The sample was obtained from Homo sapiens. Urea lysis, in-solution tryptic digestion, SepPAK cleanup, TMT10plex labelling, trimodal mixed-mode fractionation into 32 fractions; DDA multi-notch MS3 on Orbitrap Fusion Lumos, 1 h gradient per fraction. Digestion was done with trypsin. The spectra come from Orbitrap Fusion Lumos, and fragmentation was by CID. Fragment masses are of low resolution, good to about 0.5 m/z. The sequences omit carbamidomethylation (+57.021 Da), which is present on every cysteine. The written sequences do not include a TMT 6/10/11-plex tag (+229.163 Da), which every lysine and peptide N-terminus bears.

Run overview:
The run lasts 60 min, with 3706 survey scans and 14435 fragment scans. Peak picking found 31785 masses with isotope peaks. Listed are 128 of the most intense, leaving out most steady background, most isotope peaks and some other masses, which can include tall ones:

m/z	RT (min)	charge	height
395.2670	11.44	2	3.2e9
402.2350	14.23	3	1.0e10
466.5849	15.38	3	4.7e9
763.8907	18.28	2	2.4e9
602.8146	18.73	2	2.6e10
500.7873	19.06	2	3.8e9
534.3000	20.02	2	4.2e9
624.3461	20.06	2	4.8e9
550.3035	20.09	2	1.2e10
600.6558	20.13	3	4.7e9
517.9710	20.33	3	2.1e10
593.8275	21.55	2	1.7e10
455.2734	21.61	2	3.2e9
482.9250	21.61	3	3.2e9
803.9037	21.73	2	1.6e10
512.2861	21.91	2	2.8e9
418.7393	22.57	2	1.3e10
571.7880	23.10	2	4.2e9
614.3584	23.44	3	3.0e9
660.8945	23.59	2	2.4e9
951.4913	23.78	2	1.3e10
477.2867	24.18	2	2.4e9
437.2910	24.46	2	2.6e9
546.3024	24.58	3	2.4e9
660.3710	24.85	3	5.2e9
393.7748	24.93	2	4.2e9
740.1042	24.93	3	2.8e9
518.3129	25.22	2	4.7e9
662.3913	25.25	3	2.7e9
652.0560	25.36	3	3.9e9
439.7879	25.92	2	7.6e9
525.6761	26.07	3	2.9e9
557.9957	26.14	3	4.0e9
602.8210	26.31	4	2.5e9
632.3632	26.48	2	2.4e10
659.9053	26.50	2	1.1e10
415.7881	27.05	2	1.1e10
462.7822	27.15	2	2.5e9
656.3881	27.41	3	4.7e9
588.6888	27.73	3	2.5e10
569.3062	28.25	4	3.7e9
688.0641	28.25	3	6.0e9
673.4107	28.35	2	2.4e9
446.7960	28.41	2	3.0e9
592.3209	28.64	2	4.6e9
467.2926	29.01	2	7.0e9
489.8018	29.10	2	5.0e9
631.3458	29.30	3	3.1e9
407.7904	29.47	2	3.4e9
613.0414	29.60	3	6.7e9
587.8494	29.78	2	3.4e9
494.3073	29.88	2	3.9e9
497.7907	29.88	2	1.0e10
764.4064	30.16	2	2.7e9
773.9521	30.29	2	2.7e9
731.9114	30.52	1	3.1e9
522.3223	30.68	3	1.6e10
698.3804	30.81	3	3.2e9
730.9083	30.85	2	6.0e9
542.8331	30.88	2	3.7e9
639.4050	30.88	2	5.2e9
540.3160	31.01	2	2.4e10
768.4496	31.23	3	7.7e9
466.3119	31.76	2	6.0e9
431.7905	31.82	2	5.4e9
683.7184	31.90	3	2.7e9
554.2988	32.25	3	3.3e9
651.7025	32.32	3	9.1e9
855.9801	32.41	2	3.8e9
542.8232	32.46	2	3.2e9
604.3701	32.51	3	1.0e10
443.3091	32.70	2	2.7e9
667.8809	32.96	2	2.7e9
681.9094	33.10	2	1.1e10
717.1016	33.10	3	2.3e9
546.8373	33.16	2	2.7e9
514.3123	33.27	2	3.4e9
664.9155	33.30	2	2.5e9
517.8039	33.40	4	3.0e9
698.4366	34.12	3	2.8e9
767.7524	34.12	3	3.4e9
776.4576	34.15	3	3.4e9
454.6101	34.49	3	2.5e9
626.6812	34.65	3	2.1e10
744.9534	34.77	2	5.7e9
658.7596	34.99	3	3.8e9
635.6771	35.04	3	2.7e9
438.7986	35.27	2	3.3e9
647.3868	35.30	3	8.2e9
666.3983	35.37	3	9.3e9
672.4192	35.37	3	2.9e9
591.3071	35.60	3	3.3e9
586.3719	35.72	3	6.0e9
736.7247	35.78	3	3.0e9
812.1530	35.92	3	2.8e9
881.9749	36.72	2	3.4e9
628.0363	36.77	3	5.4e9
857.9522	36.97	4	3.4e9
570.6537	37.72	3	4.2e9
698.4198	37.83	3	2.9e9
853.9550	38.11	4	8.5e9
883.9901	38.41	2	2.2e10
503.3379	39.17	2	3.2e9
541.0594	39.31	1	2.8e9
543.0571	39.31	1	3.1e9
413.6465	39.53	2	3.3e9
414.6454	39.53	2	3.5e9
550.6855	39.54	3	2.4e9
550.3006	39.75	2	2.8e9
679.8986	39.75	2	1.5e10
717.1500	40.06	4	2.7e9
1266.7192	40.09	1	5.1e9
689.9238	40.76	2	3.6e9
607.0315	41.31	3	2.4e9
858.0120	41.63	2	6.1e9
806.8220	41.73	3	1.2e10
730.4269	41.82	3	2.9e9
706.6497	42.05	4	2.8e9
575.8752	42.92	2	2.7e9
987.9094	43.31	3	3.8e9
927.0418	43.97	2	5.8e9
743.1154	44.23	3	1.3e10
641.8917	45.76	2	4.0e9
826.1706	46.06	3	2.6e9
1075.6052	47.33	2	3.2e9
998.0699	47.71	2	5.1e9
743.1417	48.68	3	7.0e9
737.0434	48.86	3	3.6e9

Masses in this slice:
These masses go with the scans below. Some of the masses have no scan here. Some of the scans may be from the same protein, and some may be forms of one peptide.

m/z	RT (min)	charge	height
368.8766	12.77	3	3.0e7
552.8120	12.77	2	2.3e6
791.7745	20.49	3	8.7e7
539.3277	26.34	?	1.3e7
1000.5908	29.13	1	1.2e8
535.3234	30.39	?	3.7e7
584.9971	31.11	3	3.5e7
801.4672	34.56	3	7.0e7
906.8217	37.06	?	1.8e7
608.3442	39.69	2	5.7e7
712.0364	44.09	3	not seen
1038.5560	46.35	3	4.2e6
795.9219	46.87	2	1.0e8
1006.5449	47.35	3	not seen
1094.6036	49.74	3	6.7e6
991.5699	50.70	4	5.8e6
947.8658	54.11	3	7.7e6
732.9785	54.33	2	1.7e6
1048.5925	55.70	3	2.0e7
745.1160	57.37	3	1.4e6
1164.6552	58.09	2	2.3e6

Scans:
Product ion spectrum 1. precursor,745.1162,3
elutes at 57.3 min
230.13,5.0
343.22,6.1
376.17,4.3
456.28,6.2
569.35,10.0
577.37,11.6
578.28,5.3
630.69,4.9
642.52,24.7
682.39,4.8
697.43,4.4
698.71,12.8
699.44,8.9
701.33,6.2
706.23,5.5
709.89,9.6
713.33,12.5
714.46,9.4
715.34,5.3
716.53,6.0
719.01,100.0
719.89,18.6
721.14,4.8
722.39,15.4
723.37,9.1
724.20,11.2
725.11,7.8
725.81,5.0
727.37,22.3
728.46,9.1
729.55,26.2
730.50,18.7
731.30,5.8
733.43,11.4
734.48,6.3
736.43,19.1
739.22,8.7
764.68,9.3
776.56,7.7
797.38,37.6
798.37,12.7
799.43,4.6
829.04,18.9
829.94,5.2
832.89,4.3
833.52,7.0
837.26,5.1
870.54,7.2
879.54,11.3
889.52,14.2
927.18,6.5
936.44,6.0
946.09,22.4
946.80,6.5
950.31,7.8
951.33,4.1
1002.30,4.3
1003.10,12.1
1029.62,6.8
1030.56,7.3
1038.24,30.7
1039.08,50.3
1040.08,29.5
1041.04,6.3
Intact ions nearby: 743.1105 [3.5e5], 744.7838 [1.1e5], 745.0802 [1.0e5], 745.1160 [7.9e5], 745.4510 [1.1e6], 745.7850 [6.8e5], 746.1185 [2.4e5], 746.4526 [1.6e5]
Best match: LLLLDKELMETLTSR (firm, 99%)
Explained peaks: b1 = 343.22, b2 = 456.28, b3 = 569.35, y5 = 577.37, y5 13C = 578.28, b7++ = 642.52, b4 = 682.39, b8++ = 698.71, y6 = 706.23, y10-H2O++ = 709.89, y10++ = 719.01, precursor-H2O+++ = 739.22, b9++ = 764.68, y11++ = 776.56, b5 = 797.38, b5 13C = 798.37, b10++ = 829.04, y12++ = 832.89, y7 = 837.26, b11++ = 879.54, y13++ = 889.52, y14++ = 946.09, y8 = 950.31, y8 13C = 951.33

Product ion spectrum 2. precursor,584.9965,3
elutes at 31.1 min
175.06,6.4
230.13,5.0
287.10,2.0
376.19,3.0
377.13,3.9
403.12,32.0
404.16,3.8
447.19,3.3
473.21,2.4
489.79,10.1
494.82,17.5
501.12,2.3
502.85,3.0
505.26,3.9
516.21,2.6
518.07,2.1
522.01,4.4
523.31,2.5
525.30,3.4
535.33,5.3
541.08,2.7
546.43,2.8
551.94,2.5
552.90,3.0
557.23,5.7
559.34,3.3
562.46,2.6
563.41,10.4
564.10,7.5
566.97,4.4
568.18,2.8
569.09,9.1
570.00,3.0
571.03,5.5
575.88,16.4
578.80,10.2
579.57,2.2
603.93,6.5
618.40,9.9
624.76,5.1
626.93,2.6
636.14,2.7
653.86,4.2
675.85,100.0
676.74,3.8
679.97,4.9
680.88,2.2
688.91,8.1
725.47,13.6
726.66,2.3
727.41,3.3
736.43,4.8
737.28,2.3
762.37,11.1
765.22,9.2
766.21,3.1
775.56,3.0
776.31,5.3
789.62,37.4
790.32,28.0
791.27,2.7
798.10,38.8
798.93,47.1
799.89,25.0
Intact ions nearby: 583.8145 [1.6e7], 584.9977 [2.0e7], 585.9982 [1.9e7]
Best match: FQMELKDVER (firm, 99%)
Explained peaks: y1 = 175.06, y2-NH3 = 287.10, b1 = 377.13, y3 = 403.12, y3 13C = 404.16, y6++ = 494.82, b2 = 505.26, y4 = 518.07, y7++ = 559.34, b6++ = 618.40, b3 = 636.14, b7++ = 675.85, y9++ = 688.91, b8++ = 725.47, b4 = 765.22, b4 13C = 766.21, b9++ = 789.62

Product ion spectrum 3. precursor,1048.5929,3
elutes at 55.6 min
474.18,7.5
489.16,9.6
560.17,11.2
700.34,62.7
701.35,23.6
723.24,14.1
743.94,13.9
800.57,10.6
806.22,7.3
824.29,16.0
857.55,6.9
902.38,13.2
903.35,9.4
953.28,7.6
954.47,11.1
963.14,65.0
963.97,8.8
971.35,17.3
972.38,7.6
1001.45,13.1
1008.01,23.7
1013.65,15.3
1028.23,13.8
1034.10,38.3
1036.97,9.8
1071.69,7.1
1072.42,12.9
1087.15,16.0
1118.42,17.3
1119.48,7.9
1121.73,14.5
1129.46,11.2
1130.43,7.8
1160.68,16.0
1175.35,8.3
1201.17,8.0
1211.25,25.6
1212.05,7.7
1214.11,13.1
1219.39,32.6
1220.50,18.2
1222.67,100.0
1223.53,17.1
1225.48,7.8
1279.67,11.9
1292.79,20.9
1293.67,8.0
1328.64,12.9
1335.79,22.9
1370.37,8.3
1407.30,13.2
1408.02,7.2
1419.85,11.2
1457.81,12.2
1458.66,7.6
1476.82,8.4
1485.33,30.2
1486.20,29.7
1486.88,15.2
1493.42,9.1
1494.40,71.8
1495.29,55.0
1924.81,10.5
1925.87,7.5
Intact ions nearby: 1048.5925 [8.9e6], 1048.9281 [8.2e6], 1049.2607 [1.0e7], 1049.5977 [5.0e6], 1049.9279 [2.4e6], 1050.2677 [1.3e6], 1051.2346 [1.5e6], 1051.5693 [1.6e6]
Best match: TGTAYTFFTPNNIKQVSDLISVLR (firm, 99%)
Explained peaks: y4 = 474.18, b3 = 489.16, b4 = 560.17, y6 = 700.34, y6 13C = 701.35, b5 = 723.24, y11++ = 743.94, y12++ = 800.57, b6-H2O = 806.22, b6 = 824.29, y13++ = 857.55, y8 = 902.38, y8 13C = 903.35, b7-H2O = 953.28, y15++ = 963.14, b7 = 971.35, b7 13C = 972.38, y9 = 1001.45, b14++ = 1008.01, y16++ = 1013.65, b15++ = 1072.42, y17++ = 1087.15, b8 = 1118.42, b8 13C = 1119.48, b16++ = 1121.73, y10 = 1129.46, y10 13C = 1130.43, y18++ = 1160.68, y19++ = 1211.25, b18-NH3++ or b18-H2O++ = 1214.11, b9 = 1219.39, b9 13C = 1220.50, b18++ = 1222.67, b19++ = 1279.67, y20++ = 1292.79, y21++ = 1328.64, b20++ = 1335.79, y23++ = 1407.30, b22-H2O++ = 1419.85, b23++ = 1485.33, y11 = 1486.88

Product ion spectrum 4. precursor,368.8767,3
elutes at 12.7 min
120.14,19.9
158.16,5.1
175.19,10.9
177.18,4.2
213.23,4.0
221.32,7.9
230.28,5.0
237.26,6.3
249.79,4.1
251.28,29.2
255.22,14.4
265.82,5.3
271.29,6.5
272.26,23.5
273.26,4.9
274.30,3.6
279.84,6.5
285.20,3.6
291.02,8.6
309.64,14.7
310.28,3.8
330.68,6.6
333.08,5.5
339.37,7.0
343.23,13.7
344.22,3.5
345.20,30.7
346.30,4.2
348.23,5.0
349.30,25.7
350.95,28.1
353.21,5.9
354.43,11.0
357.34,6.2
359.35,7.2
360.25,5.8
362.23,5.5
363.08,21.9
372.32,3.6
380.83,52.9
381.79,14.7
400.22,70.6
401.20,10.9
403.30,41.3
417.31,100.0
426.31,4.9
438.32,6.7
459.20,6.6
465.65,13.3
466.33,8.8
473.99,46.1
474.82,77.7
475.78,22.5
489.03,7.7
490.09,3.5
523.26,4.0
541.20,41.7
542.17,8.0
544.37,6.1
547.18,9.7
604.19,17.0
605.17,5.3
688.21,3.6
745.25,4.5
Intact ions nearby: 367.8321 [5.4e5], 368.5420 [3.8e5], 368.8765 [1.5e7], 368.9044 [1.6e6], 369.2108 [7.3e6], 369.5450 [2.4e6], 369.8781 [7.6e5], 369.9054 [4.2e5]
Best match: DRGFGAPR (firm, 99%)
Explained peaks: imm. F = 120.14, y1 = 175.19, b2++ = 251.28, y2-NH3 = 255.22, y2 = 272.26, y3 = 343.23, b1 = 345.20, b4++ = 353.21, precursor-H2O+++ = 363.08, y7++ = 380.83, y4 = 400.22, y4 13C = 401.20, b6++ = 417.31, b7++ = 465.65, y5 = 547.18, y6 = 604.19, y6 13C = 605.17

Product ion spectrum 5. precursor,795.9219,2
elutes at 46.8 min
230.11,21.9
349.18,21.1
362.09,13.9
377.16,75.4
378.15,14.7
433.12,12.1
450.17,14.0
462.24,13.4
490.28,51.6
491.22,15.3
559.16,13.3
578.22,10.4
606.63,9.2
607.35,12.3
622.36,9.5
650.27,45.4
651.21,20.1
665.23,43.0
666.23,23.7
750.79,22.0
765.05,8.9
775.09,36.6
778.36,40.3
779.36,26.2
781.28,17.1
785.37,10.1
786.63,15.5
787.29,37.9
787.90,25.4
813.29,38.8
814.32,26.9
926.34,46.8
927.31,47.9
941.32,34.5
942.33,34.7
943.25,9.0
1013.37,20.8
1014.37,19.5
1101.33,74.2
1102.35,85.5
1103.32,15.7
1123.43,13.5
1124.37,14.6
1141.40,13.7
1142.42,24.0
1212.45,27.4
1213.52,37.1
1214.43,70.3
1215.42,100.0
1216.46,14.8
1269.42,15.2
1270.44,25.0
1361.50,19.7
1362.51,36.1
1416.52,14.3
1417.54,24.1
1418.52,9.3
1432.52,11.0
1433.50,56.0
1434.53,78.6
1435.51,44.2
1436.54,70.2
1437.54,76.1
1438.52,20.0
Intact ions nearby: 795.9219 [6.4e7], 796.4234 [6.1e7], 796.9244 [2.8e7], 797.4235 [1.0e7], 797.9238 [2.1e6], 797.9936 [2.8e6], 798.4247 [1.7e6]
Best match: FLCYLSQAGFR (firm, 99%)
Explained peaks: a1 = 349.18, y3-NH3 = 362.09, b1 = 377.16, b1 13C = 378.15, y4-NH3 = 433.12, y4 = 450.17, a2 = 462.24, b2 = 490.28, b2 13C = 491.22, y5 = 578.22, a3 = 622.36, b3 = 650.27, b3 13C = 651.21, y6 = 665.23, y6 13C = 666.23, y7 = 778.36, y7 13C = 779.36, a4 = 785.37, precursor-H2O++ = 786.63, b4 = 813.29, b5 = 926.34, y8 = 941.32, b6 = 1013.37, y9 = 1101.33, b7-H2O = 1123.43, b7-NH3 = 1124.37, b7 = 1141.40, b8 = 1212.45, y10 = 1214.43, b9 = 1269.42, b10 = 1416.52

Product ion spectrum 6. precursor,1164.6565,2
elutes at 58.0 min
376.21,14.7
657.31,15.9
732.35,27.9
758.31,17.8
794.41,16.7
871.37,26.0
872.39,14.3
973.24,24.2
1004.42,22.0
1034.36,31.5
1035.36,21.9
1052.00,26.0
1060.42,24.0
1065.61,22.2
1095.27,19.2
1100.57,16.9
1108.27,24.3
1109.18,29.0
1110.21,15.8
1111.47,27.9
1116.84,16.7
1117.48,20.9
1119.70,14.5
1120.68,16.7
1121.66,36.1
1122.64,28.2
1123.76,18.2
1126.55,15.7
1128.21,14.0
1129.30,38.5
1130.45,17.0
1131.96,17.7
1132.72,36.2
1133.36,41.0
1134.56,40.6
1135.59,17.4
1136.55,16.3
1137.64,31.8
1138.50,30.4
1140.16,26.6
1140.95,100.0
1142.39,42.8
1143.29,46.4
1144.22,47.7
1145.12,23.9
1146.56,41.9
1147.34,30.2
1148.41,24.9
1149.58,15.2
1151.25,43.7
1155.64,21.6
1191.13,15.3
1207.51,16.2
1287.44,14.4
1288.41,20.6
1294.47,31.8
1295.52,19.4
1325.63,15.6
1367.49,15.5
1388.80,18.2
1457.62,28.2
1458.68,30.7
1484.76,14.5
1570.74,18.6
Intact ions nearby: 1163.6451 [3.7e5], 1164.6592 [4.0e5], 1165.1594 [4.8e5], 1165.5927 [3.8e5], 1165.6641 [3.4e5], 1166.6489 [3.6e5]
Best match: LWQTLYSFSQLGGLEK (firm, 99%)
Explained peaks: y1 = 376.21, b3 = 657.31, y5 = 732.35, b4 = 758.31, b5 = 871.37, b5 13C = 872.39, y7 = 973.24, b6 = 1034.36, b6 13C = 1035.36, y8 = 1060.42, b7 = 1121.66, b7 13C = 1122.64, precursor-H2O++ = 1155.64, y9 = 1207.51, y10 = 1294.47, y10 13C = 1295.52, y11 = 1457.62, y11 13C = 1458.68, y12 = 1570.74

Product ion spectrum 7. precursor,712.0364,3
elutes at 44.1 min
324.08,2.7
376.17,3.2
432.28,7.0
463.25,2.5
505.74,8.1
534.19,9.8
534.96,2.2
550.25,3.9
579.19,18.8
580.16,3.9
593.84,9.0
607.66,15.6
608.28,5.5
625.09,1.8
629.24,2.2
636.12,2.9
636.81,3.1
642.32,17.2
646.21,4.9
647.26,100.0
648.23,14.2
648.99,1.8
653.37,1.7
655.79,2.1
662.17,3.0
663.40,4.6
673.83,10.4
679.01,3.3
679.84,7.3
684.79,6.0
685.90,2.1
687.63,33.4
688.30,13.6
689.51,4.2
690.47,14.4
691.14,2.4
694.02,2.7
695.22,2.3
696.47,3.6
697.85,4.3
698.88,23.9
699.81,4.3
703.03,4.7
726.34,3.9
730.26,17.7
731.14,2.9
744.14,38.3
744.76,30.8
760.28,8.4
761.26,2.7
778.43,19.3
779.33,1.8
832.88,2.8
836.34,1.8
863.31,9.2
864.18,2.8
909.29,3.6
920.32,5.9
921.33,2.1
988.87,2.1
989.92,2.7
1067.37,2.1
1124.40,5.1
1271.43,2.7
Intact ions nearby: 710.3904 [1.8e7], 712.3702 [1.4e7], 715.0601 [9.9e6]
Best match: SFDFHFGFCIPSSK (firm, 99%)
Explained peaks: y4++ = 324.08, y1 = 376.17, b5++ = 432.28, y2 = 463.25, b6++ = 505.74, y7++ or b7++ = 534.19, y3 = 550.25, b3 = 579.19, b3 13C = 580.16, b8++ = 607.66, y4-H2O = 629.24, y9++ = 636.12, y4 = 647.26, y4 13C = 648.23, b9++ = 687.63, b4 = 726.34, b10++ = 744.14, y5 = 760.28, y5 13C = 761.26, y11++ = 778.43, b5 = 863.31, b5 13C = 864.18, y13++ = 909.29, y6 = 920.32, y6 13C = 921.33, y8 = 1124.40

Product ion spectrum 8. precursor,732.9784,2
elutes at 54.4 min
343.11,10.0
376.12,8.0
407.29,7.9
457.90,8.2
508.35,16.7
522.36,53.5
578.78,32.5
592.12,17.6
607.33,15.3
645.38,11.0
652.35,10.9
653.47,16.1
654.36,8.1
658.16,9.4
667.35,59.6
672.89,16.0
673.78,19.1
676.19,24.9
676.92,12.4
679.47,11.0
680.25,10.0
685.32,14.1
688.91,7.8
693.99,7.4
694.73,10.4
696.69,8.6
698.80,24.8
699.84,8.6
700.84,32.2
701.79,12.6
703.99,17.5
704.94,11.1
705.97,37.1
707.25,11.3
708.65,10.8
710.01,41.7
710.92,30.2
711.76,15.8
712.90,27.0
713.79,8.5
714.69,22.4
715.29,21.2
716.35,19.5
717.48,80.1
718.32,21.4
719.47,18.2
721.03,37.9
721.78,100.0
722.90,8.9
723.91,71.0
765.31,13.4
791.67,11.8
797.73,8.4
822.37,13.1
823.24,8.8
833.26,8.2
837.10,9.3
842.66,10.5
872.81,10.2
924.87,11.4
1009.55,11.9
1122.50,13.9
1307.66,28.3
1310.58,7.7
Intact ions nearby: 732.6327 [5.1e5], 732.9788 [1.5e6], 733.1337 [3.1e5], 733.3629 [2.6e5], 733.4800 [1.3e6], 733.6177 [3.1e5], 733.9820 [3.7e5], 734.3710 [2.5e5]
Best match: not identified

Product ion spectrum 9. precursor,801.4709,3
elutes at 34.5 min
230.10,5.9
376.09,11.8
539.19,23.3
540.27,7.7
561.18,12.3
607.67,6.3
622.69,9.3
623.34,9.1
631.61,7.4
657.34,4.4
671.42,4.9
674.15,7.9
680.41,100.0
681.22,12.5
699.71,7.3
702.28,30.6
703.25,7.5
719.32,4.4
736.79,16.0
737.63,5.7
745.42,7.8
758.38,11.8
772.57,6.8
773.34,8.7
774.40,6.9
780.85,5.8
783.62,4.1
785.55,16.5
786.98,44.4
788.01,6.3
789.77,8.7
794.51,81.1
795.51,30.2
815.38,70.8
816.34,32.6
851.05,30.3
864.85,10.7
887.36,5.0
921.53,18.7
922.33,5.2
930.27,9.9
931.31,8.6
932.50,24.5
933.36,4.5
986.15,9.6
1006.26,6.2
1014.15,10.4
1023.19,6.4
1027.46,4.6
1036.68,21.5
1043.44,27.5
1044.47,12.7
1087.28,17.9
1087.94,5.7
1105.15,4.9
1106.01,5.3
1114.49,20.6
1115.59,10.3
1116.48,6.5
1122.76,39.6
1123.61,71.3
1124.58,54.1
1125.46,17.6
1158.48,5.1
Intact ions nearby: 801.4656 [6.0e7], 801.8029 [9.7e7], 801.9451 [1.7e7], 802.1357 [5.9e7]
Best match: TTELVNKDLDIYYK (firm, 99%)
Explained peaks: y1 = 376.09, y2 = 539.19, y2 13C = 540.27, b3 = 561.18, b7++ = 622.69, b8-H2O++ = 671.42, b4 = 674.15, b8++ = 680.41, y3 = 702.28, y3 13C = 703.25, b9++ = 736.79, y8++ = 758.38, b5 = 773.34, b10-H2O++ = 785.55, b10++ = 794.51, y4 = 815.38, y4 13C = 816.34, b11++ = 851.05, y10++ = 864.85, b6 = 887.36, y11++ = 921.53, y5 = 930.27, b12++ = 932.50, y12++ = 986.15, b13++ = 1014.15, y13-H2O++ = 1027.46, y13++ = 1036.68, y6 = 1043.44, y6 13C = 1044.47, y7 = 1158.48

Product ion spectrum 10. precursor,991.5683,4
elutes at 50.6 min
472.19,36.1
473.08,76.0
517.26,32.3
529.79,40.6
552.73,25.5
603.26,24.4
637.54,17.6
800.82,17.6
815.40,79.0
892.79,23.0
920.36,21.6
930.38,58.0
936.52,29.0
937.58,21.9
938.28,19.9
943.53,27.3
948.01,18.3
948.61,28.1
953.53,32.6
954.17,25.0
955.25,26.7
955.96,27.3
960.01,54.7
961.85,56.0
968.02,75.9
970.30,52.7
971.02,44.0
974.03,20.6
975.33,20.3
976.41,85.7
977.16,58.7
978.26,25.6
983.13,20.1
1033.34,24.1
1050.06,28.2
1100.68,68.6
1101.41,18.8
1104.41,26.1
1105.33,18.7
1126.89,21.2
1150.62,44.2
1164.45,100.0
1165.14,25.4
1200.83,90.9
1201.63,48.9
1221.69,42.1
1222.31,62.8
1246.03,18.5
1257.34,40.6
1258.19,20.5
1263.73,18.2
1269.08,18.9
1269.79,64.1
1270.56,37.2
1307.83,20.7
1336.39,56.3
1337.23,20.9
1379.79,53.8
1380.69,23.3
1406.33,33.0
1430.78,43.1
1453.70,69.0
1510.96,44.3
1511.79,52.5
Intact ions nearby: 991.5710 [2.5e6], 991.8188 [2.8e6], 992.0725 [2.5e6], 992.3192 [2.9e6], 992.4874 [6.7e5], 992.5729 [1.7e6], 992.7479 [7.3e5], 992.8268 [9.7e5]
Best match: APSAGSDFAATSGTLTVTNLLEKVDDKIPK (firm, 99%)
Explained peaks: y2 = 473.08, b7 = 815.40, y19+++ = 920.36, y10++ = 936.52, y4 = 943.53, y20+++ = 954.17, b9 = 1033.34, y13++ = 1100.68, b10 = 1104.41, b10 13C = 1105.33, b27+++ = 1126.89, b28+++ = 1164.45, y15++ = 1200.83, y16++ = 1257.34, y17++ = 1307.83, y18++ = 1336.39, y19++ = 1379.79, y20++ = 1430.78, b25++ = 1453.70, b26++ = 1510.96

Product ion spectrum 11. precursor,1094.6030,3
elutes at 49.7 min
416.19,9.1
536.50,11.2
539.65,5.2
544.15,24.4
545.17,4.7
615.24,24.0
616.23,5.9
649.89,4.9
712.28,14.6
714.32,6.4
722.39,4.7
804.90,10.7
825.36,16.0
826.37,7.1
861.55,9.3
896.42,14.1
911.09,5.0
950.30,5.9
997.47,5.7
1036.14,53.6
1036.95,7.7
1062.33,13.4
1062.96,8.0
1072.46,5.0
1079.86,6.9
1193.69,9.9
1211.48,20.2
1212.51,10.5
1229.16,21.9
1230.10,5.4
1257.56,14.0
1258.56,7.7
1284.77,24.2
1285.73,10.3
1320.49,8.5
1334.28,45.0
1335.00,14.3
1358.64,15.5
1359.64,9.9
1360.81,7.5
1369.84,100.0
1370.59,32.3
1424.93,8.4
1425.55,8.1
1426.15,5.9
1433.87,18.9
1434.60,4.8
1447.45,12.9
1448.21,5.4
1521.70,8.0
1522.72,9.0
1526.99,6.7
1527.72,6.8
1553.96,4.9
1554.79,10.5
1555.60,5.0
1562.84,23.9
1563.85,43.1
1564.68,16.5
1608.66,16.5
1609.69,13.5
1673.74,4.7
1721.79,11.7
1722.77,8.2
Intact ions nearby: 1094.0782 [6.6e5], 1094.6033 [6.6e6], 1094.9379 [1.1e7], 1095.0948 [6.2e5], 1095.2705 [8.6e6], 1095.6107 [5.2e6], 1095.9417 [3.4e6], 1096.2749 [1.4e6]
Best match: WQPAIATVDSYVISYTGEKVPEITR (firm, 99%)
Explained peaks: b1 = 416.19, b2 = 544.15, b2 13C = 545.17, y5 = 615.24, y5 13C = 616.23, b4 = 712.28, y6 = 714.32, y12++ = 804.90, b5 = 825.36, b5 13C = 826.37, y13++ = 861.55, b6 = 896.42, y14++ = 911.09, b7 = 997.47, y16++ = 1036.14, y19++ = 1193.69, b9 = 1211.48, b9 13C = 1212.51, y20++ = 1229.16, y9 = 1257.56, y9 13C = 1258.56, b19++ = 1284.77, b20++ = 1334.28, y10 = 1358.64, y10 13C = 1359.64, y23++ = 1369.84, y24++ = 1433.87, b22++ = 1447.45, y11 = 1521.70, y11 13C = 1522.72, b24++ = 1554.79, y12 = 1608.66, y12 13C = 1609.69, b13 = 1673.74, y13 = 1721.79, y13 13C = 1722.77

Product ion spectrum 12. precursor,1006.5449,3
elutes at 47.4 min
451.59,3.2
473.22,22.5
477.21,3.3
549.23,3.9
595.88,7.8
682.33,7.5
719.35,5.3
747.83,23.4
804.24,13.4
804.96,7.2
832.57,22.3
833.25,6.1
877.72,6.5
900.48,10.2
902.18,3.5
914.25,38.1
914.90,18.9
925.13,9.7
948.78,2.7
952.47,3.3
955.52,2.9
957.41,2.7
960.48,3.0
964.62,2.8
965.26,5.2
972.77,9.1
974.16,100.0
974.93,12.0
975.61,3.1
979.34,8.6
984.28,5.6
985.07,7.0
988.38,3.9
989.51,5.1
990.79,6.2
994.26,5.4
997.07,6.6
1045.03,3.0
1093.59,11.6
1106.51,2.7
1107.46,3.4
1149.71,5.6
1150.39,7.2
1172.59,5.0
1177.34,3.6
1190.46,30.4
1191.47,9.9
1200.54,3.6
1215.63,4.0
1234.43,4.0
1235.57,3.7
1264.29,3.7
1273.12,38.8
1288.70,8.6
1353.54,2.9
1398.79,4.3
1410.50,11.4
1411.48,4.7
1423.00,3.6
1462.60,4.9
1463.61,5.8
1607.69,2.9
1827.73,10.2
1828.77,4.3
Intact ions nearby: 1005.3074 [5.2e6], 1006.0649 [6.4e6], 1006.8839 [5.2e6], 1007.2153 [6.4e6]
Best match: EKADAIYNMIGYPNFIMDPK (firm, 99%)
Explained peaks: b4++ = 451.59, y2 = 473.22, y8++ = 595.88, b8++ = 682.33, y4 = 719.35, b9++ = 747.83, b10++ = 804.24, y5 or b11++ = 832.57, b4 = 902.18, b12++ = 914.25, b5-H2O = 955.52, y6 = 979.34, b15++ or y7 = 1093.59, y8-H2O = 1172.59, y8 = 1190.46, y8 13C = 1191.47, b17++ = 1215.63, b18++ = 1273.12, y9 = 1353.54, y10 = 1410.50, y10 13C = 1411.48, b10 = 1607.69, b12 = 1827.73, b12 13C = 1828.77

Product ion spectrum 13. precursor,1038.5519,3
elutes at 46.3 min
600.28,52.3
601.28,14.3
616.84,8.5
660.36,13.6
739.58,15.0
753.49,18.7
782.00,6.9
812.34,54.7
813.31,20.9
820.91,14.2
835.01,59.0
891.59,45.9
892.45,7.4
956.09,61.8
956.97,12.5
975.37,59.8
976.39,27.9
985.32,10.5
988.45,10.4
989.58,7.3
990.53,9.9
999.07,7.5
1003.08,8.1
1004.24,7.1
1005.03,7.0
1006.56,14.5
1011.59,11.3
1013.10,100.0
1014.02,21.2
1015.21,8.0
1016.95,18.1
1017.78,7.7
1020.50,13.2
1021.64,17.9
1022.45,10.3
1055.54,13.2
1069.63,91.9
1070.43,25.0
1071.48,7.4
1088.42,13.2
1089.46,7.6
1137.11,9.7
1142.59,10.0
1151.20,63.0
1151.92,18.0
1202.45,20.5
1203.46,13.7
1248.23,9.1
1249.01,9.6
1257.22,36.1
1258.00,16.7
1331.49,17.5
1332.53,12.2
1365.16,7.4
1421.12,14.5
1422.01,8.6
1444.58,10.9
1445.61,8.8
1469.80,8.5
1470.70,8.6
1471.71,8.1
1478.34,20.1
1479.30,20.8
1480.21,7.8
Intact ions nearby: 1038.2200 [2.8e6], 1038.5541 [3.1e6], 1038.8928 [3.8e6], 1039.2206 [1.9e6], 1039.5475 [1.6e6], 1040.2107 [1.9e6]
Best match: LQCKPFSWYLENIYPDSQIPR isolated at M+1 (firm, 99%)
Explained peaks: y5 = 600.28, y5 13C = 601.28, b6++ = 616.84, b7++ = 660.36, b8++ = 753.49, y7 = 812.34, y7 13C = 813.31, b9++ = 835.01, b10++ = 891.59, b11++ = 956.09, y8 = 975.37, y8 13C = 976.39, b4 = 988.45, b4 13C = 989.58, b12++ = 1013.10, b13++ = 1069.63, y9 = 1088.42, y9 13C = 1089.46, b14++ = 1151.20, y10 = 1202.45, y10 13C = 1203.46, b16-H2O++ = 1248.23, b16++ = 1257.22, y11 = 1331.49, y11 13C = 1332.53, b18++ = 1365.16, b19++ = 1421.12, y12 = 1444.58, y12 13C = 1445.61, b20++ = 1469.80

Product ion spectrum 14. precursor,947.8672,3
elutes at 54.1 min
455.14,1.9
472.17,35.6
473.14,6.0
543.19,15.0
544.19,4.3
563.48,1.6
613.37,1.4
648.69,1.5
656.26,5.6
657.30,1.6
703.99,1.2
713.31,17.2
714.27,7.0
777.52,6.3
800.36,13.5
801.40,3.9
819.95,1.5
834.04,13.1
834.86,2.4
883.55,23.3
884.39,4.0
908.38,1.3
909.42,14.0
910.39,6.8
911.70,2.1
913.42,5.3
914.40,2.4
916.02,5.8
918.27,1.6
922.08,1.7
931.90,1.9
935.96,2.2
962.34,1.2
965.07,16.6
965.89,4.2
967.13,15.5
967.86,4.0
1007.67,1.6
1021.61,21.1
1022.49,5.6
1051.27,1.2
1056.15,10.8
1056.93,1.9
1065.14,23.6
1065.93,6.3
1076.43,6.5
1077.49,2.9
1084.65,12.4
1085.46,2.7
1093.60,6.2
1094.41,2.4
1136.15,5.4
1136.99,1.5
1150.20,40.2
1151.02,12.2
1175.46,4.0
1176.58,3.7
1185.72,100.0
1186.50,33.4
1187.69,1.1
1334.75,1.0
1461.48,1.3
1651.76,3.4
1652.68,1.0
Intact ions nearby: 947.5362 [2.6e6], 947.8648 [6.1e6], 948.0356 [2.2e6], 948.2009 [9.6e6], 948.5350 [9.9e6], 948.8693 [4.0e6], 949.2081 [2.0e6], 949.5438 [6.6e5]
Best match: TAHISGLPPSTDFIVYLSGLAPSIR (firm, 99%)
Explained peaks: y4 = 472.17, y4 13C = 473.14, y5 = 543.19, y5 13C = 544.19, y6 = 656.26, y6 13C = 657.30, y7 = 713.31, y7 13C = 714.27, b13++ = 777.52, y8 = 800.36, y8 13C = 801.40, b14++ = 834.04, b15++ = 883.55, b7 = 909.42, b7 13C = 910.39, y9 = 913.42, y9 13C = 914.40, b16++ = 965.07, y18++ = 967.13, b17++ = 1021.61, b18-H2O++ = 1056.15, b18++ = 1065.14, y10 = 1076.43, y10 13C = 1077.49, b19-H2O++ = 1084.65, b19++ = 1093.60, b20++ = 1150.20, y11 = 1175.46, b21++ = 1185.72, y15 = 1651.76, y15 13C = 1652.68

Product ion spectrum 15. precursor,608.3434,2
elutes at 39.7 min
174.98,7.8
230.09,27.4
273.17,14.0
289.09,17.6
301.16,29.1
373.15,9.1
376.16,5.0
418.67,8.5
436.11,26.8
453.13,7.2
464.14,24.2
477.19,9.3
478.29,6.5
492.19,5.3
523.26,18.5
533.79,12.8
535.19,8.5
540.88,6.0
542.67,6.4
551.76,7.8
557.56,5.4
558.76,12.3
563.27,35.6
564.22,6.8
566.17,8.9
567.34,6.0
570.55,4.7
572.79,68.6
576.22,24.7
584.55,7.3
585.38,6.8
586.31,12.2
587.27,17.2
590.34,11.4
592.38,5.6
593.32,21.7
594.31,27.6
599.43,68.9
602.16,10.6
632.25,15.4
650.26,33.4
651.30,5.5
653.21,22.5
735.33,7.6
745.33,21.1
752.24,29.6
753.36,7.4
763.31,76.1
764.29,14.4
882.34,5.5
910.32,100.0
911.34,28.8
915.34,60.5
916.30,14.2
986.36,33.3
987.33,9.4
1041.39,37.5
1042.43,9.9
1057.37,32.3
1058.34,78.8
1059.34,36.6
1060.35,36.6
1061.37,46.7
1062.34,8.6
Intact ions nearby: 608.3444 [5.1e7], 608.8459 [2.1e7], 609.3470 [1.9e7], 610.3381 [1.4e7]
Best match: AYVSLFMR (firm, 99%)
Explained peaks: y1 = 174.98, a1 = 273.17, y2-NH3 = 289.09, b1 = 301.16, a2 or y3-NH3 = 436.11, y3 = 453.13, b2 = 464.14, a3 = 535.19, b3 = 563.27, b3 13C = 564.22, y4 = 566.17, precursor-H2O++ = 599.43, b4-H2O = 632.25, b4 = 650.26, b4 13C = 651.30, y5 = 653.21, b5-H2O = 745.33, y6 = 752.24, y6 13C = 753.36, b5 = 763.31, b5 13C = 764.29, a6 = 882.34, b6 = 910.32, b6 13C = 911.34, y7 = 915.34, y7 13C = 916.30, b7 = 1041.39, b7 13C = 1042.43

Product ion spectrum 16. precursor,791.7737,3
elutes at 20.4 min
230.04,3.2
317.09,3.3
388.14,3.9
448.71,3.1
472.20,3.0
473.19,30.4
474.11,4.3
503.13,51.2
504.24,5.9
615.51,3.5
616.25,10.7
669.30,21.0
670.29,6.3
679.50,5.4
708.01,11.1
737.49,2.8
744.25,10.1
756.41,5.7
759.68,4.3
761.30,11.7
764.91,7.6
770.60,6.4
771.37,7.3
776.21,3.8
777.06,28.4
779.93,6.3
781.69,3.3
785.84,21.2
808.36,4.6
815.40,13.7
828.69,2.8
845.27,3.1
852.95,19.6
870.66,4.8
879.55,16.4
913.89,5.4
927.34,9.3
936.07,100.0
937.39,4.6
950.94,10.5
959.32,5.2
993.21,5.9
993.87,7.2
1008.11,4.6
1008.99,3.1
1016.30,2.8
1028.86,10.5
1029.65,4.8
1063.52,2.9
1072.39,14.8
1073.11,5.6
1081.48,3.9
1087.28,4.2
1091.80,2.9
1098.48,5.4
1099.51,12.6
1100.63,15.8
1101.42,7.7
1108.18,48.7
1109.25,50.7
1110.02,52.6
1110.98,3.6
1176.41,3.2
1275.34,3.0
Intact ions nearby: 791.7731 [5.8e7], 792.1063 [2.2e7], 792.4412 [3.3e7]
Best match: SADLQTNGCVTTARPVPK (firm, 99%)
Explained peaks: b1 = 317.09, b2 = 388.14, y6++ = 448.71, y2 = 473.19, y2 13C = 474.11, b3 = 503.13, b3 13C = 504.24, b4 = 616.25, y4 = 669.30, y11++ = 708.01, b5 = 744.25, y12++ = 764.91, precursor-H2O+++ = 785.84, y13++ = 815.40, b6 = 845.27, b14++ = 852.95, y14++ = 879.55, y15-NH3++ or y15-H2O++ = 927.34, y15++ = 936.07, b16++ = 950.94, b7 = 959.32, b8 = 1016.30, y17++ = 1028.86, y8 = 1098.48, b9 = 1176.41

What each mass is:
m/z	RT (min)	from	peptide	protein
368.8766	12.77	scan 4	DRGFGAPR	DDX5
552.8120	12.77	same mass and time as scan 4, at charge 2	DRGFGAPR	DDX5
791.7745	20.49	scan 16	SADLQTNGCVTTARPVPK	AS3MT
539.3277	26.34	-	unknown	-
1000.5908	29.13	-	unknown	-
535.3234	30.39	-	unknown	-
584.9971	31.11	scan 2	FQMELKDVER	RAD50
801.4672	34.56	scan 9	TTELVNKDLDIYYK	RAD50
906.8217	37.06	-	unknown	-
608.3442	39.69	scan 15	AYVSLFMR	CHD4 (or a close relative)
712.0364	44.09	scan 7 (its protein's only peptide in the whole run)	SFDFHFGFCIPSSK	UNC119 (rests on one peptide)
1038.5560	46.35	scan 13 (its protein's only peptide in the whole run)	LQCKPFSWYLENIYPDSQIPR isolated at M+1	GALNT1 (rests on one peptide)
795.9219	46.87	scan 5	FLCYLSQAGFR	TRMT1L
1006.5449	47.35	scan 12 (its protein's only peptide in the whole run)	EKADAIYNMIGYPNFIMDPK	ECE1 (rests on one peptide)
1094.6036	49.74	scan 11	WQPAIATVDSYVISYTGEKVPEITR	TNC
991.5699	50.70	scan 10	APSAGSDFAATSGTLTVTNLLEKVDDKIPK	AFG2A
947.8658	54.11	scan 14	TAHISGLPPSTDFIVYLSGLAPSIR	TNC
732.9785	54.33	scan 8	unknown	-
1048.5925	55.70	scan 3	TGTAYTFFTPNNIKQVSDLISVLR	DDX5
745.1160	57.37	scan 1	LLLLDKELMETLTSR	MACF1
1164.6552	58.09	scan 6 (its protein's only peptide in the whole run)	LWQTLYSFSQLGGLEK	TTC7A (rests on one peptide)

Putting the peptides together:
- Scans 2 and 9: 2 peptides of DNA repair protein RAD50 (RAD50, Q92878). These scans cover residues 798-807 and 1113-1126 of its 1312 residues.
- Scans 3 and 4: 2 peptides of Probable ATP-dependent RNA helicase DDX5 (DDX5, P17844). These scans cover residues 13-20 and 438-461 of its 614 residues.
- Scans 11 and 14: 2 peptides of Tenascin (TNC, P24821). These scans cover residues 1492-1516 and 1819-1843 of its 2201 residues.